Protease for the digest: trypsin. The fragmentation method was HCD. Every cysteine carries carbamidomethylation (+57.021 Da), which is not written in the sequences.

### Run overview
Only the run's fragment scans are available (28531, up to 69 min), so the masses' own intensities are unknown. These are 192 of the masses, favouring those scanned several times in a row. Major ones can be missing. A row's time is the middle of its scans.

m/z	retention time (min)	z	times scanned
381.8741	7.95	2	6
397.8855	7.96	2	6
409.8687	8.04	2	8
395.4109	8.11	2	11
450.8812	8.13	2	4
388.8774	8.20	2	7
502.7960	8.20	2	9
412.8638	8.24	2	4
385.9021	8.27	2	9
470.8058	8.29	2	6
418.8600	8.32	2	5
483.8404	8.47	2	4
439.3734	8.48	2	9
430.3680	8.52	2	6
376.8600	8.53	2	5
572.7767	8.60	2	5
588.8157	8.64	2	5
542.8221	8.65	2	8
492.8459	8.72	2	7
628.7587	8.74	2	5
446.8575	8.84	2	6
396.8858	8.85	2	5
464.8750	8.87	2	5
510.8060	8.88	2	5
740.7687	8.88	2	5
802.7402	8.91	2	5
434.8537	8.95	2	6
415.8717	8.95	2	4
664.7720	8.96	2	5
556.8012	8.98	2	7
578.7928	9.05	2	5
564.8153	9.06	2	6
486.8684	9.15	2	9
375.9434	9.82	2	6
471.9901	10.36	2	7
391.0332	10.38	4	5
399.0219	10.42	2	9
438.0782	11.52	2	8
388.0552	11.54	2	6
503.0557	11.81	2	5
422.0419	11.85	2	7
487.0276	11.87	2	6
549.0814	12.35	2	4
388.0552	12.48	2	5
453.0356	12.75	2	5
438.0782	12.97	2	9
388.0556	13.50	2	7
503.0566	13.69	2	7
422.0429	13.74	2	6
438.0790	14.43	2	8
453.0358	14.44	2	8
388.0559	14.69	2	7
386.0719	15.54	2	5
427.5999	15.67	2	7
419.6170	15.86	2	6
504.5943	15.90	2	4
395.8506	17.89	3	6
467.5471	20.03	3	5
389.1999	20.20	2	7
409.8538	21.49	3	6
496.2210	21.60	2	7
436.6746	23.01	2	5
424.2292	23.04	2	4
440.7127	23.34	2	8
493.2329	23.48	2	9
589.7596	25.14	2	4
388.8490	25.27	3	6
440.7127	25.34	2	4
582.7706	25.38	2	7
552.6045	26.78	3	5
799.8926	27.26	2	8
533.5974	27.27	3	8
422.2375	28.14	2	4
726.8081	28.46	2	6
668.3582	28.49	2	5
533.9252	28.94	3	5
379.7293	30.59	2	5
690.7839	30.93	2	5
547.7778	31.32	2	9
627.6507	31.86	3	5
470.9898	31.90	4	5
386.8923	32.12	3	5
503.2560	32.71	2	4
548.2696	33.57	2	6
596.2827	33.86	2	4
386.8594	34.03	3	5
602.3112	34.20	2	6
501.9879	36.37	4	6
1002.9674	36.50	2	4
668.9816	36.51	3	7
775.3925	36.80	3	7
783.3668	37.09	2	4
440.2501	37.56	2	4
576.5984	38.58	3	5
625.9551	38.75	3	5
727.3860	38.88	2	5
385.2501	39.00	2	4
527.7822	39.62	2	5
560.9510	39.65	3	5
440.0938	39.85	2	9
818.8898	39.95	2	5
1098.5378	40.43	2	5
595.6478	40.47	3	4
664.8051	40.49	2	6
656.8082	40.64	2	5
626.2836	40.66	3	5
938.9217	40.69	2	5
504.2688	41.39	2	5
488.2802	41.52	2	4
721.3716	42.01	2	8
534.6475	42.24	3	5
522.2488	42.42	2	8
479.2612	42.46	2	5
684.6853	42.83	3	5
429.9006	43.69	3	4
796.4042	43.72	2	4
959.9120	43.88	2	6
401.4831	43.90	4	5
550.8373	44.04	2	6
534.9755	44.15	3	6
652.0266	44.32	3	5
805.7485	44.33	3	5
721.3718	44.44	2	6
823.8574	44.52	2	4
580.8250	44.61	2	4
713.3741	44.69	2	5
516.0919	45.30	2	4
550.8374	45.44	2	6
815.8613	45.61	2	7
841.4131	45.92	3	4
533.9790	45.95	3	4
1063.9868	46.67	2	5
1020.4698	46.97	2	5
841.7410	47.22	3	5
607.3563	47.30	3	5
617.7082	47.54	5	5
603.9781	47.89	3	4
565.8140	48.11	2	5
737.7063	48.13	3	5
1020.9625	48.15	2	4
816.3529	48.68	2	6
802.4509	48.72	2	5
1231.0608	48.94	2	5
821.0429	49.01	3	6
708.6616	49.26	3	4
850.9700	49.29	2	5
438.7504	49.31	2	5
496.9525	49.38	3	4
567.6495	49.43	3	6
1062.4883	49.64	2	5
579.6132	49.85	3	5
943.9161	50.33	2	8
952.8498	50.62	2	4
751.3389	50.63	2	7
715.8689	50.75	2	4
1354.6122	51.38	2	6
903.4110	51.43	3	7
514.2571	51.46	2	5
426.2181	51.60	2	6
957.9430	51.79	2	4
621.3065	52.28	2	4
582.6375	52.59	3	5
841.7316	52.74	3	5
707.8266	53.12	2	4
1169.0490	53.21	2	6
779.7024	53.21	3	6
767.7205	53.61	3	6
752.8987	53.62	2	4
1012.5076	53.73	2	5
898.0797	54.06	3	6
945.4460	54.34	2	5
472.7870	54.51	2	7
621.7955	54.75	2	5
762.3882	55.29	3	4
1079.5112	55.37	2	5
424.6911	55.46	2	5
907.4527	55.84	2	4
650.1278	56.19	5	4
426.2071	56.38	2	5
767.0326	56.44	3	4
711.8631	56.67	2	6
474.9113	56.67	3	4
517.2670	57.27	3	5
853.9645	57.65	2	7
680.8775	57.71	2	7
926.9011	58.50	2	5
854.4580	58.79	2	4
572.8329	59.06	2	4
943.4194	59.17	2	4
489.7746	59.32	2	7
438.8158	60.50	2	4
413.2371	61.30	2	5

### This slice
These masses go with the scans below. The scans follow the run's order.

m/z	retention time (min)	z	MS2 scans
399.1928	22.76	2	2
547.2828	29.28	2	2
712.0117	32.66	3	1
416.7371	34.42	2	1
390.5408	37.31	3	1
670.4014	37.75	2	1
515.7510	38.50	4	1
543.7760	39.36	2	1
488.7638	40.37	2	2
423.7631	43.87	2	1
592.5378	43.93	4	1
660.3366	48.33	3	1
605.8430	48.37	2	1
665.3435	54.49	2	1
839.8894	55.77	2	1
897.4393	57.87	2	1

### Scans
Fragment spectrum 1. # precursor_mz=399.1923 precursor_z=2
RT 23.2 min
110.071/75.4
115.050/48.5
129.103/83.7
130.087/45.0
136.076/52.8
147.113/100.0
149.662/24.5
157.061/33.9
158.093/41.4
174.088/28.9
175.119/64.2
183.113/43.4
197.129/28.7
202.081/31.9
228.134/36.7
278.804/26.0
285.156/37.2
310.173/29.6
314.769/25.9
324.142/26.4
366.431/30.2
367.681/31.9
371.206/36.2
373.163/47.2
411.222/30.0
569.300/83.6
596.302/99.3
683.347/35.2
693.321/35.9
Annotated peaks:
129.103  y1-H2O+
130.087  y1-NH3+
136.076  imm(Y)
147.113  y1+
174.088  a2+
202.081  b2+
310.173  y2+
411.222  y3+
596.302  y5+
Top candidate: NSGQTYK
Probability correct: 0.90

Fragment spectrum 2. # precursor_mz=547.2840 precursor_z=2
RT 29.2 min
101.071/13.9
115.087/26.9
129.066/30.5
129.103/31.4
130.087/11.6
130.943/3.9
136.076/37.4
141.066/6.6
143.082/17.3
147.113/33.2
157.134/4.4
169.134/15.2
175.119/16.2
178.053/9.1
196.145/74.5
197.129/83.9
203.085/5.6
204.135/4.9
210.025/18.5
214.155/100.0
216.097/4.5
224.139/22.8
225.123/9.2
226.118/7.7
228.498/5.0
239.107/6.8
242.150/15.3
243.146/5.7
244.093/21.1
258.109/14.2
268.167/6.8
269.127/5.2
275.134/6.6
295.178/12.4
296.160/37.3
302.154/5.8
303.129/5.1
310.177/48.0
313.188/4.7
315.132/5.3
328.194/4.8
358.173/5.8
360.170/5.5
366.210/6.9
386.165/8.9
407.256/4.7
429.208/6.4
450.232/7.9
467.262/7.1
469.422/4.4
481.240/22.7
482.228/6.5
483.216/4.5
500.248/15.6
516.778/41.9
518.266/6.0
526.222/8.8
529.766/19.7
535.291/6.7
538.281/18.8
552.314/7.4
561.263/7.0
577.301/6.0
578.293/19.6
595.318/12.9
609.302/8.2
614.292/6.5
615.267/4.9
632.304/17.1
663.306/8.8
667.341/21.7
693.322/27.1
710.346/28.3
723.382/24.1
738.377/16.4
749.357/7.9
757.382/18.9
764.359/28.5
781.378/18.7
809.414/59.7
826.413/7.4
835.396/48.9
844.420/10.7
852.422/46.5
Annotated peaks:
101.071  a1+
115.087  int. AA-CO
129.103  y1-H2O+
130.087  y1-NH3+
136.076  imm(Y)
143.082  int. AA
147.113  y1+
214.155  a2+
216.097  int. DQ-CO
224.139  b2-H2O+
225.123  b2-NH3+
242.150  b2+
244.093  int. DQ
258.109  int. AAD
295.178  b3-H2O+
296.160  b3-NH3+
310.177  y2+
313.188  b3+
315.132  int. ADQ
366.210  b4-H2O+
386.165  int. AADQ
450.232  y3-NH3+
467.262  y3+
481.240  b5-H2O+
482.228  b5-NH3+
538.281  prec-H2O++
578.293  y4-NH3+
595.318  y4+
609.302  b6-H2O+
693.322  y5-NH3+
710.346  y5+
764.359  y6-NH3+
781.378  y6+
835.396  y7-NH3+
852.422  y7+
Top candidate: QIAADQR[+0.9840]YK
Probability correct: 0.90

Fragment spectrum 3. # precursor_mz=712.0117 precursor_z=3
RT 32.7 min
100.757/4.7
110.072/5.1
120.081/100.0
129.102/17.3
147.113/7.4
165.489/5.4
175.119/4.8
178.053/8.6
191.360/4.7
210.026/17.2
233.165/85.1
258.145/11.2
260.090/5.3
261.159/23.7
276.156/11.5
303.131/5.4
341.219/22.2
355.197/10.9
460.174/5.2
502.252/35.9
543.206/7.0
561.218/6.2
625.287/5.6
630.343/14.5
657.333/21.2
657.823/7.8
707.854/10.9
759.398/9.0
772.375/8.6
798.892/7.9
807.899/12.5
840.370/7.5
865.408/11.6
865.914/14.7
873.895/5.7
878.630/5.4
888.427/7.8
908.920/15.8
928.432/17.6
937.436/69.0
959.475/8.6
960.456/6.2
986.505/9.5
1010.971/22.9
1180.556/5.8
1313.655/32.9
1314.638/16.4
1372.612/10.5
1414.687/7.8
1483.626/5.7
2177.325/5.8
Annotated peaks:
120.081  imm(F)
129.102  y1-H2O+
147.113  y1+
233.165  a2+
258.145  y2-H2O+
261.159  b2+
276.156  y2+
355.197  int. PEK
502.252  y4+
630.343  y5+
657.333  y11++
707.854  y12++
759.398  y6+
772.375  y13++
798.892  y14-H2O++
807.899  y14++
865.408  b16++
865.914  b16++ isotope
888.427  y7+
908.920  y16++
928.432  y17-H2O++
937.436  y17++
959.475  y8+
1010.971  y18++
1313.655  y11+
1414.687  y12+
Top candidate: LFGSDAETPEKAEEKPEEK
Probability correct: 0.99

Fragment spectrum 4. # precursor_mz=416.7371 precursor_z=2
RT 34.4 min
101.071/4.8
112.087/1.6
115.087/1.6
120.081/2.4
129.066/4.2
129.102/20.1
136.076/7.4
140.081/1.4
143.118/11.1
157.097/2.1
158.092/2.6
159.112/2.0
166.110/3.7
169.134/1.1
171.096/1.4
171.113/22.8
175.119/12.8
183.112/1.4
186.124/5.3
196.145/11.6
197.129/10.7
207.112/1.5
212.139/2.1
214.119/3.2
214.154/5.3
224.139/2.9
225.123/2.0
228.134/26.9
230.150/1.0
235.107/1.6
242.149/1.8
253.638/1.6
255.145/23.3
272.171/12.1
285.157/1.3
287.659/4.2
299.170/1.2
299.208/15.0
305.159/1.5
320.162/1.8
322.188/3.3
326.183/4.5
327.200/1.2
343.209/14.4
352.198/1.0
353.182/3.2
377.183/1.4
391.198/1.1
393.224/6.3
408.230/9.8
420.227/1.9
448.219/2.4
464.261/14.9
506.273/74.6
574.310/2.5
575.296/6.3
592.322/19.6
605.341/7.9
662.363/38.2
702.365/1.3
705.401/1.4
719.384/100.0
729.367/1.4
Annotated peaks:
112.087  imm(R-NH3)
129.102  int. GV-CO
136.076  imm(Y)
143.118  a2+
157.097  int. GV
158.092  y1-NH3+
171.113  b2+
175.119  y1+
207.112  int. YA-CO
214.119  int. GGV
228.134  b3+
235.107  int. YA
253.638  y4++
255.145  y2-NH3+
272.171  y2+
299.208  a4+
320.162  int. GVY
326.183  y3-NH3+
327.200  b4+
343.209  y3+
377.183  int. GGVY
391.198  int. GVYA
506.273  y4+
605.341  y5+
662.363  y6+
719.384  y7+
Top candidate: LGGVYAPR
Probability correct: 0.99

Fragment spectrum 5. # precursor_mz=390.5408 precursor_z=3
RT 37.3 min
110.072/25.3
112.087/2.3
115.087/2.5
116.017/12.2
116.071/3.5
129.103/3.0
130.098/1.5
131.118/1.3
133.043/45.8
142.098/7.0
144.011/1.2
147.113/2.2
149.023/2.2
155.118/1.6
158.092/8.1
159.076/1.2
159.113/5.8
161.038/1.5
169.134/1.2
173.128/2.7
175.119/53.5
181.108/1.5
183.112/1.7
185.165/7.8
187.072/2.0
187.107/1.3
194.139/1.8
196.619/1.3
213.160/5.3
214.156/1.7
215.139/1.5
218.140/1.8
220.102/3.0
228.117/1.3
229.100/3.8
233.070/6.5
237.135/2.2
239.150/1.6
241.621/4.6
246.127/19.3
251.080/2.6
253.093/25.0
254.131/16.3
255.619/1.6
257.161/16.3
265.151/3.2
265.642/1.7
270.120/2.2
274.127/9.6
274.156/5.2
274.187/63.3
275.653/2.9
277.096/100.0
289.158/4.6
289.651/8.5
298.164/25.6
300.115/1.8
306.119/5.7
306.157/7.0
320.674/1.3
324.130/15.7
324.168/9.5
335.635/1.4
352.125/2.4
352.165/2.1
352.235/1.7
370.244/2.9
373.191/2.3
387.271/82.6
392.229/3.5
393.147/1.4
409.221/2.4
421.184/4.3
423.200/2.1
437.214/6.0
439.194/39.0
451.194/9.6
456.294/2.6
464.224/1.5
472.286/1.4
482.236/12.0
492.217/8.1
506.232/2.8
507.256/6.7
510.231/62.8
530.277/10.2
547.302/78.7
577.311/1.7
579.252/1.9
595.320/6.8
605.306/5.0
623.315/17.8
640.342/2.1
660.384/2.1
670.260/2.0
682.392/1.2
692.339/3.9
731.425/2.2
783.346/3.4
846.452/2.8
Annotated peaks:
110.072  imm(H)
112.087  imm(R-NH3)
133.043  imm(C(cam))
158.092  y1-NH3+
159.076  int. DA-CO
159.113  a2+
175.119  y1+
185.165  int. IV-CO
187.072  int. DA
187.107  b2+
194.139  y3++
213.160  int. IV
220.102  b4++
237.135  int. VH
253.093  int. HD
255.619  b5++
257.161  y2-NH3+
265.642  y4-NH3++
274.156  y4++
274.187  y2+
306.157  b3-H2O+
324.130  int. HDA
324.168  b3+
352.165  int. VHD
370.244  y3-NH3+
373.191  int. CIV
387.271  y3+
421.184  b4-H2O+
423.200  int. VHDA
437.214  int. HDAL
439.194  b4+
482.236  a5+
492.217  b5-H2O+
510.231  b5+
530.277  y4-NH3+
547.302  y4+
595.320  a6+
605.306  b6-H2O+
623.315  b6+
660.384  y5+
731.425  y6+
783.346  b7+
846.452  y7+
Top candidate: SVHDALCIVR
Probability correct: 0.99

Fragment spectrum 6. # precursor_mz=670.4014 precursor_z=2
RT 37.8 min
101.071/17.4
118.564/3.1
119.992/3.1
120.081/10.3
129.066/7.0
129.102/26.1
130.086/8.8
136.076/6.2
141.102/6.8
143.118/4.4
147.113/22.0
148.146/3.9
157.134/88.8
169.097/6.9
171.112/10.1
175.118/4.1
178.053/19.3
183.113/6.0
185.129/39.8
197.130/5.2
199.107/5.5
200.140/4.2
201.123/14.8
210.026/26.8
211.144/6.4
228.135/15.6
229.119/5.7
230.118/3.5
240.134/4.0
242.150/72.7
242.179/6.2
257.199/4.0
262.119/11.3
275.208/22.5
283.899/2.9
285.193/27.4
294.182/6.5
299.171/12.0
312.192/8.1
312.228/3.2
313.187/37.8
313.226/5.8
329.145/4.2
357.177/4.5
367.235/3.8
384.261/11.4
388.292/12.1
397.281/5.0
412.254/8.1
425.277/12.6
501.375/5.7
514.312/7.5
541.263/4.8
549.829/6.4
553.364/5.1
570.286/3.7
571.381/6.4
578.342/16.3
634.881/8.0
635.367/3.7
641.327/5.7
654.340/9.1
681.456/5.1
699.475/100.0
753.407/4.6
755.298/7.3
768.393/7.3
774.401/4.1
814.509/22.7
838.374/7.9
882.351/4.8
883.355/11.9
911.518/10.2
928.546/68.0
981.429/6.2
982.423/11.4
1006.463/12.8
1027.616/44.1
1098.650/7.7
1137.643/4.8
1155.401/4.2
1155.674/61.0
Annotated peaks:
101.071  int. GA-CO
129.066  int. GA
129.102  y1-H2O+
130.086  y1-NH3+
143.118  int. LG-CO
147.113  y1+
157.134  a2+
171.112  int. LG
185.129  b2+
199.107  int. PT
228.135  int. GAV
242.150  b3+
257.199  y2-H2O+
275.208  y2+
285.193  a4+
294.182  int. PTL-H2O
312.192  int. PTL
313.187  b4+
329.145  int. VND
384.261  a5+
388.292  y3+
412.254  b5+
425.277  int. PTLL
501.375  y4+
514.312  y9++
549.829  y10++
578.342  y11++
634.881  y12++
641.327  b7+
699.475  y6+
814.509  y7+
911.518  y8-NH3+
928.546  y8+
1027.616  y9+
1098.650  y10+
1155.674  y11+
Top candidate: ALGAVNDPTLLKK
Probability correct: 0.99

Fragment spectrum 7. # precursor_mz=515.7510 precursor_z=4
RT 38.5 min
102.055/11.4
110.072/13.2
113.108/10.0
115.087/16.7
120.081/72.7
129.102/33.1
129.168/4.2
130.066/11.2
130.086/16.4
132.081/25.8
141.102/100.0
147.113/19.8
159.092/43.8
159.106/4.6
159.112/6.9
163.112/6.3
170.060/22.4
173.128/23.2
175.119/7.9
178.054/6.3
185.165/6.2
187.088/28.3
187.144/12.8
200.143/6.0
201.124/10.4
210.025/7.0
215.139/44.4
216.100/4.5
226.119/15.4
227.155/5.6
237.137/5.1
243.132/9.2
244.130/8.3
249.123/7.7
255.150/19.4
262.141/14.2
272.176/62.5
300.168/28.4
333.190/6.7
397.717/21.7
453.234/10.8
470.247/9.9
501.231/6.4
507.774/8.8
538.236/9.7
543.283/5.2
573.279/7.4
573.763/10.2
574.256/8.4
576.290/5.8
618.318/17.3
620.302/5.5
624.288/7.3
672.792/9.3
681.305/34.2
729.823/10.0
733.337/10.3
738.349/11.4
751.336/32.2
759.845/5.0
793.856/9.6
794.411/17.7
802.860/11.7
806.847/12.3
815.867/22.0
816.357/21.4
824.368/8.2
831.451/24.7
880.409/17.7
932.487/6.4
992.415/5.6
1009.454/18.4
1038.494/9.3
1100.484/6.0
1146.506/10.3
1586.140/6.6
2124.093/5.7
Annotated peaks:
102.055  imm(E)
110.072  imm(H)
120.081  imm(F)
129.102  y1-H2O+
130.086  y1-NH3+
147.113  y1+
159.092  imm(W)
244.130  y2-H2O+
262.141  y2+
272.176  a2+
300.168  b2+
573.763  y9++
618.318  y5+
624.288  y10++
672.792  y11-H2O++
733.337  y6+
751.336  y12-NH3++
759.845  y12++
815.867  y13-NH3++
824.368  y13++
880.409  y7+
992.415  y8-NH3+
1009.454  y8+
1146.506  y9+
Top candidate: LWLERN[+0.9840]THEFDNNKDK
Probability correct: 0.90

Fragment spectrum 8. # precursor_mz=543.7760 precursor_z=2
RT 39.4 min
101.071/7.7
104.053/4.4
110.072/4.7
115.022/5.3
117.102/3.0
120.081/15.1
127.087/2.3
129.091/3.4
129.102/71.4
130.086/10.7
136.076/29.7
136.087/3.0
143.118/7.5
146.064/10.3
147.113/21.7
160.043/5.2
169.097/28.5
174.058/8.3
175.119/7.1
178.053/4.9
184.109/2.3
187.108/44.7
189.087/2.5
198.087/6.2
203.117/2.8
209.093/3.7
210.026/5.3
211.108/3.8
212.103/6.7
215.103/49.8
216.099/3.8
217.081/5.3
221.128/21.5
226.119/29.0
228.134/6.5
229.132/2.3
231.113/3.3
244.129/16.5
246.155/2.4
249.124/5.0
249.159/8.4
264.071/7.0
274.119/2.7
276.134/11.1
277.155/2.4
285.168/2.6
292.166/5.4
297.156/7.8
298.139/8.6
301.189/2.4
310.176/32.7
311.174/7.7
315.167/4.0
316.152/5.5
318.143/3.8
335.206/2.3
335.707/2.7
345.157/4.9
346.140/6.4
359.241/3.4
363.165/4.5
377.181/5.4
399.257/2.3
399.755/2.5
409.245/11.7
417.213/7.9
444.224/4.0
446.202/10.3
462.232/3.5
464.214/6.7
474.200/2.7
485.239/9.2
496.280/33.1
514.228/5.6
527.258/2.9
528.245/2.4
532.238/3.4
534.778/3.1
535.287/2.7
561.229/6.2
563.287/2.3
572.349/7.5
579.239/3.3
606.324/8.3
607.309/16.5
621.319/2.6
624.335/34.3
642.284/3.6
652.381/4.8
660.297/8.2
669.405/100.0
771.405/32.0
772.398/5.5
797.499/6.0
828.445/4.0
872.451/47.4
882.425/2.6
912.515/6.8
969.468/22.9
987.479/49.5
Annotated peaks:
101.071  imm(Q)
120.081  imm(F)
129.102  y1-H2O+
130.086  y1-NH3+
136.076  imm(Y)
147.113  y1+
187.108  a2+
189.087  int. DT-CO
198.087  int. QS-H2O
215.103  b2+
216.099  int. QS
217.081  int. DT
221.128  int. TF-CO
231.113  int. TF-H2O
249.124  int. TF
276.134  int. FQ
292.166  y2-H2O+
297.156  int. QSV-H2O
298.139  b3-H2O+
310.176  y2+
315.167  int. QSV
316.152  b3+
345.157  int. FQS-H2O
363.165  int. FQS
377.181  int. TFQ
409.245  y3+
462.232  int. FQSV
464.214  int. TFQS
485.239  y8-H2O++
496.280  y4+
534.778  prec-H2O++
606.324  y5-H2O+
607.309  y5-NH3+
624.335  y5+
660.297  b6-H2O+
771.405  y6+
872.451  y7+
969.468  y8-H2O+
987.479  y8+
Top candidate: VDTFQSVYK
Probability correct: 0.99

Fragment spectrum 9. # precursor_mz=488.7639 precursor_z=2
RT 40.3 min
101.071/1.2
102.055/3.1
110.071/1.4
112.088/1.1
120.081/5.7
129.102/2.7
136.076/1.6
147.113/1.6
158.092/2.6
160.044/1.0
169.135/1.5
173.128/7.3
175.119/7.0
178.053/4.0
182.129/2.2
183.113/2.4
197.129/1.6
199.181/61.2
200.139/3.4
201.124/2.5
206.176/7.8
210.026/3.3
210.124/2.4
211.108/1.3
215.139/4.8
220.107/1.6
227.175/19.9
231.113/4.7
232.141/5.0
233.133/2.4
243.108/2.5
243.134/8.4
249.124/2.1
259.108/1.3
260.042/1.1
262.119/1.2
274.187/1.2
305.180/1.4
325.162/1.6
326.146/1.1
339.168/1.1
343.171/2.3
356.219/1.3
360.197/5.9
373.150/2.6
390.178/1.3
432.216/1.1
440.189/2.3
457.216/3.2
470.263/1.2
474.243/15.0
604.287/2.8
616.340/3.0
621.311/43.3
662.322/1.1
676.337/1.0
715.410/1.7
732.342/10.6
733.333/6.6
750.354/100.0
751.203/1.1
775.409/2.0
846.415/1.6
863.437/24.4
Annotated peaks:
101.071  imm(Q)
102.055  imm(E)
112.088  imm(R-NH3)
120.081  imm(F)
158.092  y1-NH3+
175.119  y1+
199.181  a2+
215.139  int. LE-CO
227.175  b2+
232.141  y2+
243.108  int. NQ
243.134  int. LE
262.119  int. FN
343.171  y3-NH3+
356.219  b3+
360.197  y3+
390.178  int. FNQ
457.216  y4-NH3+
474.243  y4+
604.287  y5-NH3+
621.311  y5+
732.342  y6-H2O+
733.333  y6-NH3+
750.354  y6+
846.415  y7-NH3+
863.437  y7+
Top candidate: LLEFNQGR
Probability correct: 0.99

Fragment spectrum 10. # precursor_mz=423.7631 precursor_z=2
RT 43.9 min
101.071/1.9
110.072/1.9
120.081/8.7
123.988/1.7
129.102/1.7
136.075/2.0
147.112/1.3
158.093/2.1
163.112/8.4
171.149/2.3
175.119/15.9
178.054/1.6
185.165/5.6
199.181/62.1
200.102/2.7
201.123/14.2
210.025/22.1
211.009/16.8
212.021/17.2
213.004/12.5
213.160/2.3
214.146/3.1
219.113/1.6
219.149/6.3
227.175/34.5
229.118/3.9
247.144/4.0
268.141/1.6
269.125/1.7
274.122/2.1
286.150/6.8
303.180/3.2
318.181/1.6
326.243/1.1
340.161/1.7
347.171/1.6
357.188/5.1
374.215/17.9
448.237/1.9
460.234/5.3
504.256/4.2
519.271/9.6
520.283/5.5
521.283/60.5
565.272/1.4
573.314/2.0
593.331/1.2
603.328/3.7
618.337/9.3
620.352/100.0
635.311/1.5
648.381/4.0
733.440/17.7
Annotated peaks:
101.071  imm(Q)
120.081  imm(F)
158.093  y1-NH3+
175.119  y1+
185.165  int. LV-CO
199.181  a2+
200.102  int. AQ
213.160  int. LV
219.113  int. FA
219.149  int. VF-CO
227.175  b2+
247.144  int. VF
286.150  y2-NH3+
303.180  y2+
318.181  int. VFA
326.243  b3+
347.171  int. FAQ
357.188  y3-NH3+
374.215  y3+
504.256  y4-NH3+
521.283  y4+
603.328  y5-NH3+
620.352  y5+
733.440  y6+
Top candidate: LLVFAQR
Probability correct: 0.99

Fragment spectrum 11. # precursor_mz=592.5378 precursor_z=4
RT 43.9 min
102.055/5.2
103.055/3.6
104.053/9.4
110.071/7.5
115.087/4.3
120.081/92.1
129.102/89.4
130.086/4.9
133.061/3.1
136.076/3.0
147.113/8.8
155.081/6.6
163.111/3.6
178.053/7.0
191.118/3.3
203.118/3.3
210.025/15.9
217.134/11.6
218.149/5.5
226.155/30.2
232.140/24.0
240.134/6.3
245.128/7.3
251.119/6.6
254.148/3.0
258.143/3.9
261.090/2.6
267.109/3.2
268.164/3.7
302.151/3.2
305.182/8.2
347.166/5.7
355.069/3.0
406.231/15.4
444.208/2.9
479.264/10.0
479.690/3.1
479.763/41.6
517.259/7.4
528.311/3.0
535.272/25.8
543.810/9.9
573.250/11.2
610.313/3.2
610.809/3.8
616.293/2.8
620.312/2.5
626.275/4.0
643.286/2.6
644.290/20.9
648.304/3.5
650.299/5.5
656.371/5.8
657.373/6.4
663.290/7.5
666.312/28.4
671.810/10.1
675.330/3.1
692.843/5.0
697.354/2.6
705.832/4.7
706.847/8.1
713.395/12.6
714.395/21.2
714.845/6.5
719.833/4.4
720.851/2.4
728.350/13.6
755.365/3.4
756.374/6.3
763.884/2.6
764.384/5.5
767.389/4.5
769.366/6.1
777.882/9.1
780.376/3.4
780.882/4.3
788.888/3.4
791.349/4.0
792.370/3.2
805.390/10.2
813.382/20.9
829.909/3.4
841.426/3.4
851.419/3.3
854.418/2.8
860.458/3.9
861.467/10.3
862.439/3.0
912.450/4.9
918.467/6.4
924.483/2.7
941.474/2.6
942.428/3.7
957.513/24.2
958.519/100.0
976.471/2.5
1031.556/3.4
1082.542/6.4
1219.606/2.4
Annotated peaks:
102.055  imm(E)
104.053  imm(M)
110.071  imm(H)
120.081  imm(F)
129.102  y1-H2O+
130.086  y1-NH3+
147.113  y1+
218.149  y2+
240.134  b2-H2O+
258.143  b2+
305.182  y3+
406.231  y4+
444.208  b4+
517.259  y5-H2O+
535.272  y5+
573.250  b5+
610.313  y11++
610.809  y11++ isotope
616.293  a6+
626.275  b6-H2O+
643.286  b11++
644.290  b6+
648.304  y6-H2O+
663.290  b12-NH3++
666.312  y6+
671.810  b12++
719.833  b13-NH3++
728.350  b13++
769.366  b14-NH3++
777.882  b14++
780.376  y14-NH3++
780.882  y14-NH3++ isotope
788.888  y14++
791.349  b7+
813.382  y7+
851.419  b15++
862.439  y15++
912.450  y8+
1082.542  y10+
1219.606  y11+
Top candidate: KEEGEAFAR[+0.9840]EHGLVFMETSAK
Probability correct: 0.75

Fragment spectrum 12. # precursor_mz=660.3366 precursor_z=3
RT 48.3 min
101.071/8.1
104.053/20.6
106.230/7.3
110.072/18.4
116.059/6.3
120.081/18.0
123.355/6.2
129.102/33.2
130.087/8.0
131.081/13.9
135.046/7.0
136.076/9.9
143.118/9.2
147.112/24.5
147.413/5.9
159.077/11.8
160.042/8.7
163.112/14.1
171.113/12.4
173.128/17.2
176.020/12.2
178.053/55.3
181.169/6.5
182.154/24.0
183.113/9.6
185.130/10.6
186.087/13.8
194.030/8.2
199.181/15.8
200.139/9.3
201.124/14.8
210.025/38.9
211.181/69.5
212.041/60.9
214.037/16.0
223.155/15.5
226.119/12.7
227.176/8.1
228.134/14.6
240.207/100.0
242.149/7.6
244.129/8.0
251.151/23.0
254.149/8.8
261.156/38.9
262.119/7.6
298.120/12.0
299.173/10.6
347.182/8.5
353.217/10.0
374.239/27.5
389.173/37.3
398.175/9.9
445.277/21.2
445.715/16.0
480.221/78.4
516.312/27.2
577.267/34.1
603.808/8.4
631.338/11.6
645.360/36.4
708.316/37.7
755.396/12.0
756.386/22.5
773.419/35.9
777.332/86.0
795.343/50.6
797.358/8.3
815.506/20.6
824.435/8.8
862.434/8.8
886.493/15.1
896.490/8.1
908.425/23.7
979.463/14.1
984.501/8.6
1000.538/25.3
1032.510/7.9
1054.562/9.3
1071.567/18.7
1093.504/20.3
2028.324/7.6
Annotated peaks:
101.071  imm(Q)
104.053  imm(M)
110.072  imm(H)
129.102  y1-H2O+
130.087  y1-NH3+
131.081  y2++
147.112  y1+
173.128  int. SI-CO
183.113  int. SI-H2O
185.130  int. IA
186.087  int. AN
200.139  int. IN-CO
201.124  int. SI
223.155  a2+
228.134  int. IN
242.149  int. LQ
244.129  y2-NH3+
251.151  b2+
261.156  y2+
299.173  int. IAN
347.182  b3-H2O+
374.239  y3+
389.173  b7-H2O++
398.175  b7++
445.277  y4+
445.715  b8-H2O++
480.221  b4+
516.312  y5+
577.267  b5+
603.808  b11++
645.360  y6+
708.316  b6+
755.396  y7-H2O+
756.386  y7-NH3+
773.419  y7+
777.332  b7-H2O+
795.343  b7+
886.493  y8+
908.425  b8+
979.463  b9+
1000.538  y9+
1054.562  y10-NH3+
1071.567  y10+
1093.504  b10+
Top candidate: HINDPMSIANLQEAALNK
Probability correct: 0.99

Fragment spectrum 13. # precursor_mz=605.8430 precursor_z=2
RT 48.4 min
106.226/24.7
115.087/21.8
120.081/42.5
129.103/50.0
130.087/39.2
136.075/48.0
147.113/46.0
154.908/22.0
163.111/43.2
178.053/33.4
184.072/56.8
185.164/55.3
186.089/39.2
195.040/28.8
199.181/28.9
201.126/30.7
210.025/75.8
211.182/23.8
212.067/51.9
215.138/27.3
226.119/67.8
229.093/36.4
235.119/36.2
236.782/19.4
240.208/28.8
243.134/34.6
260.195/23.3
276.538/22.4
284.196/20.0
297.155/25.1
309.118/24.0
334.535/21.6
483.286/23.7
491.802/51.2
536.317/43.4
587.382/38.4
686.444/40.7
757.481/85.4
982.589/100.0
Annotated peaks:
129.103  y1-H2O+
130.087  y1-NH3+
147.113  y1+
212.067  b2-NH3+
229.093  b2+
260.195  y2+
284.196  int. AVL
297.155  int. PQA
309.118  b3-NH3+
483.286  y9-NH3++
491.802  y9++
587.382  y5+
686.444  y6+
757.481  y7+
982.589  y9+
Top candidate: NNPQAVLDVLK
Probability correct: 0.99

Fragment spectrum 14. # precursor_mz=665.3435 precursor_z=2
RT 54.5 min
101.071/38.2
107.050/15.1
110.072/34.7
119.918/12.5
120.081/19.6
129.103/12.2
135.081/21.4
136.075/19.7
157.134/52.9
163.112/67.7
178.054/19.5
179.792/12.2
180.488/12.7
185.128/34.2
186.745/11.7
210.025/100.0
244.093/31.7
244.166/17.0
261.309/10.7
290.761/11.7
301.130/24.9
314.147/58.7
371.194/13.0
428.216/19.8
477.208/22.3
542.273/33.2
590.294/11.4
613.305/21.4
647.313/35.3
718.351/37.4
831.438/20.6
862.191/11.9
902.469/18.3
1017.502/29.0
Annotated peaks:
101.071  imm(Q)
110.072  imm(H)
136.075  imm(Y)
157.134  a2+
185.128  b2+
244.093  int. QD
301.130  int. YH
314.147  y3+
371.194  int. DALA
428.216  b4+
477.208  y4+
590.294  y5+
647.313  y6+
718.351  y7+
831.438  y8+
902.469  y9+
1017.502  y10+
Top candidate: ALQDALAGLYHAS
Probability correct: 0.99

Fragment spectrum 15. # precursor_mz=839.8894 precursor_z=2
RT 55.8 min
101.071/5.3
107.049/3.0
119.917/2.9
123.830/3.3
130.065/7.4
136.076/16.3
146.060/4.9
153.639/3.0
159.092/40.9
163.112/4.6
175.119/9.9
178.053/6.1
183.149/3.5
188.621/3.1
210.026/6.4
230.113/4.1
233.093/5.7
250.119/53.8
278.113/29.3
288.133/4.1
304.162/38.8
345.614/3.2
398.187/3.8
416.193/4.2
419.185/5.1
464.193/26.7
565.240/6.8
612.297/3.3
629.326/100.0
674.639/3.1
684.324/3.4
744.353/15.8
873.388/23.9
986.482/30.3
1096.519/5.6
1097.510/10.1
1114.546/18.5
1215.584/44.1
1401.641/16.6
Annotated peaks:
101.071  imm(Q)
136.076  imm(Y)
159.092  imm(W)
175.119  y1+
230.113  int. TQ
250.119  a2+
278.113  b2+
288.133  int. WT
304.162  y2+
416.193  int. WTQ
419.185  y3+
464.193  b3+
565.240  b4+
612.297  y5-NH3+
629.326  y5+
744.353  y6+
873.388  y7+
986.482  y8+
1096.519  y9-H2O+
1097.510  y9-NH3+
1114.546  y9+
1215.584  y10+
Top candidate: NYWTQLEDPLDER
Probability correct: 0.99

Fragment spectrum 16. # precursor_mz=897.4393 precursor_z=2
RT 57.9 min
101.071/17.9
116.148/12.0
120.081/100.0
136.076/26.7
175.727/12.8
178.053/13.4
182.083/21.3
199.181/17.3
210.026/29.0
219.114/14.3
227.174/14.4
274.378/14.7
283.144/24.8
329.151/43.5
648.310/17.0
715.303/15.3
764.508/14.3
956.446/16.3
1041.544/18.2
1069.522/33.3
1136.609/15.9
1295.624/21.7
Annotated peaks:
101.071  imm(Q)
120.081  imm(F)
136.076  imm(Y)
182.083  y1+
199.181  a2+
219.114  int. AF
227.174  b2+
329.151  y2+
648.310  b11++
956.446  b8+
1069.522  b9+
1295.624  b11+
Top candidate: ILQGEYDHLPEVAFY
Probability correct: 0.90

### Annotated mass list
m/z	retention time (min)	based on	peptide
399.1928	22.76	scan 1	NSGQTYK
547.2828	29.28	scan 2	QIAADQR[+0.9840]YK
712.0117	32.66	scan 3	LFGSDAETPEKAEEKPEEK
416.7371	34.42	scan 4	LGGVYAPR
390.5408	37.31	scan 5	SVHDALCIVR
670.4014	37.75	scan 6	ALGAVNDPTLLKK
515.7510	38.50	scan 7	LWLERN[+0.9840]THEFDNNKDK
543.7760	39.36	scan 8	VDTFQSVYK
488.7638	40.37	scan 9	LLEFNQGR
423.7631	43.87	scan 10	LLVFAQR
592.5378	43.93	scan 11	KEEGEAFAR[+0.9840]EHGLVFMETSAK (uncertain)
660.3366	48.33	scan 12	HINDPMSIANLQEAALNK
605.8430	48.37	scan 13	NNPQAVLDVLK
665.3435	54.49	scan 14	ALQDALAGLYHAS
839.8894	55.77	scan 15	NYWTQLEDPLDER
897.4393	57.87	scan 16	ILQGEYDHLPEVAFY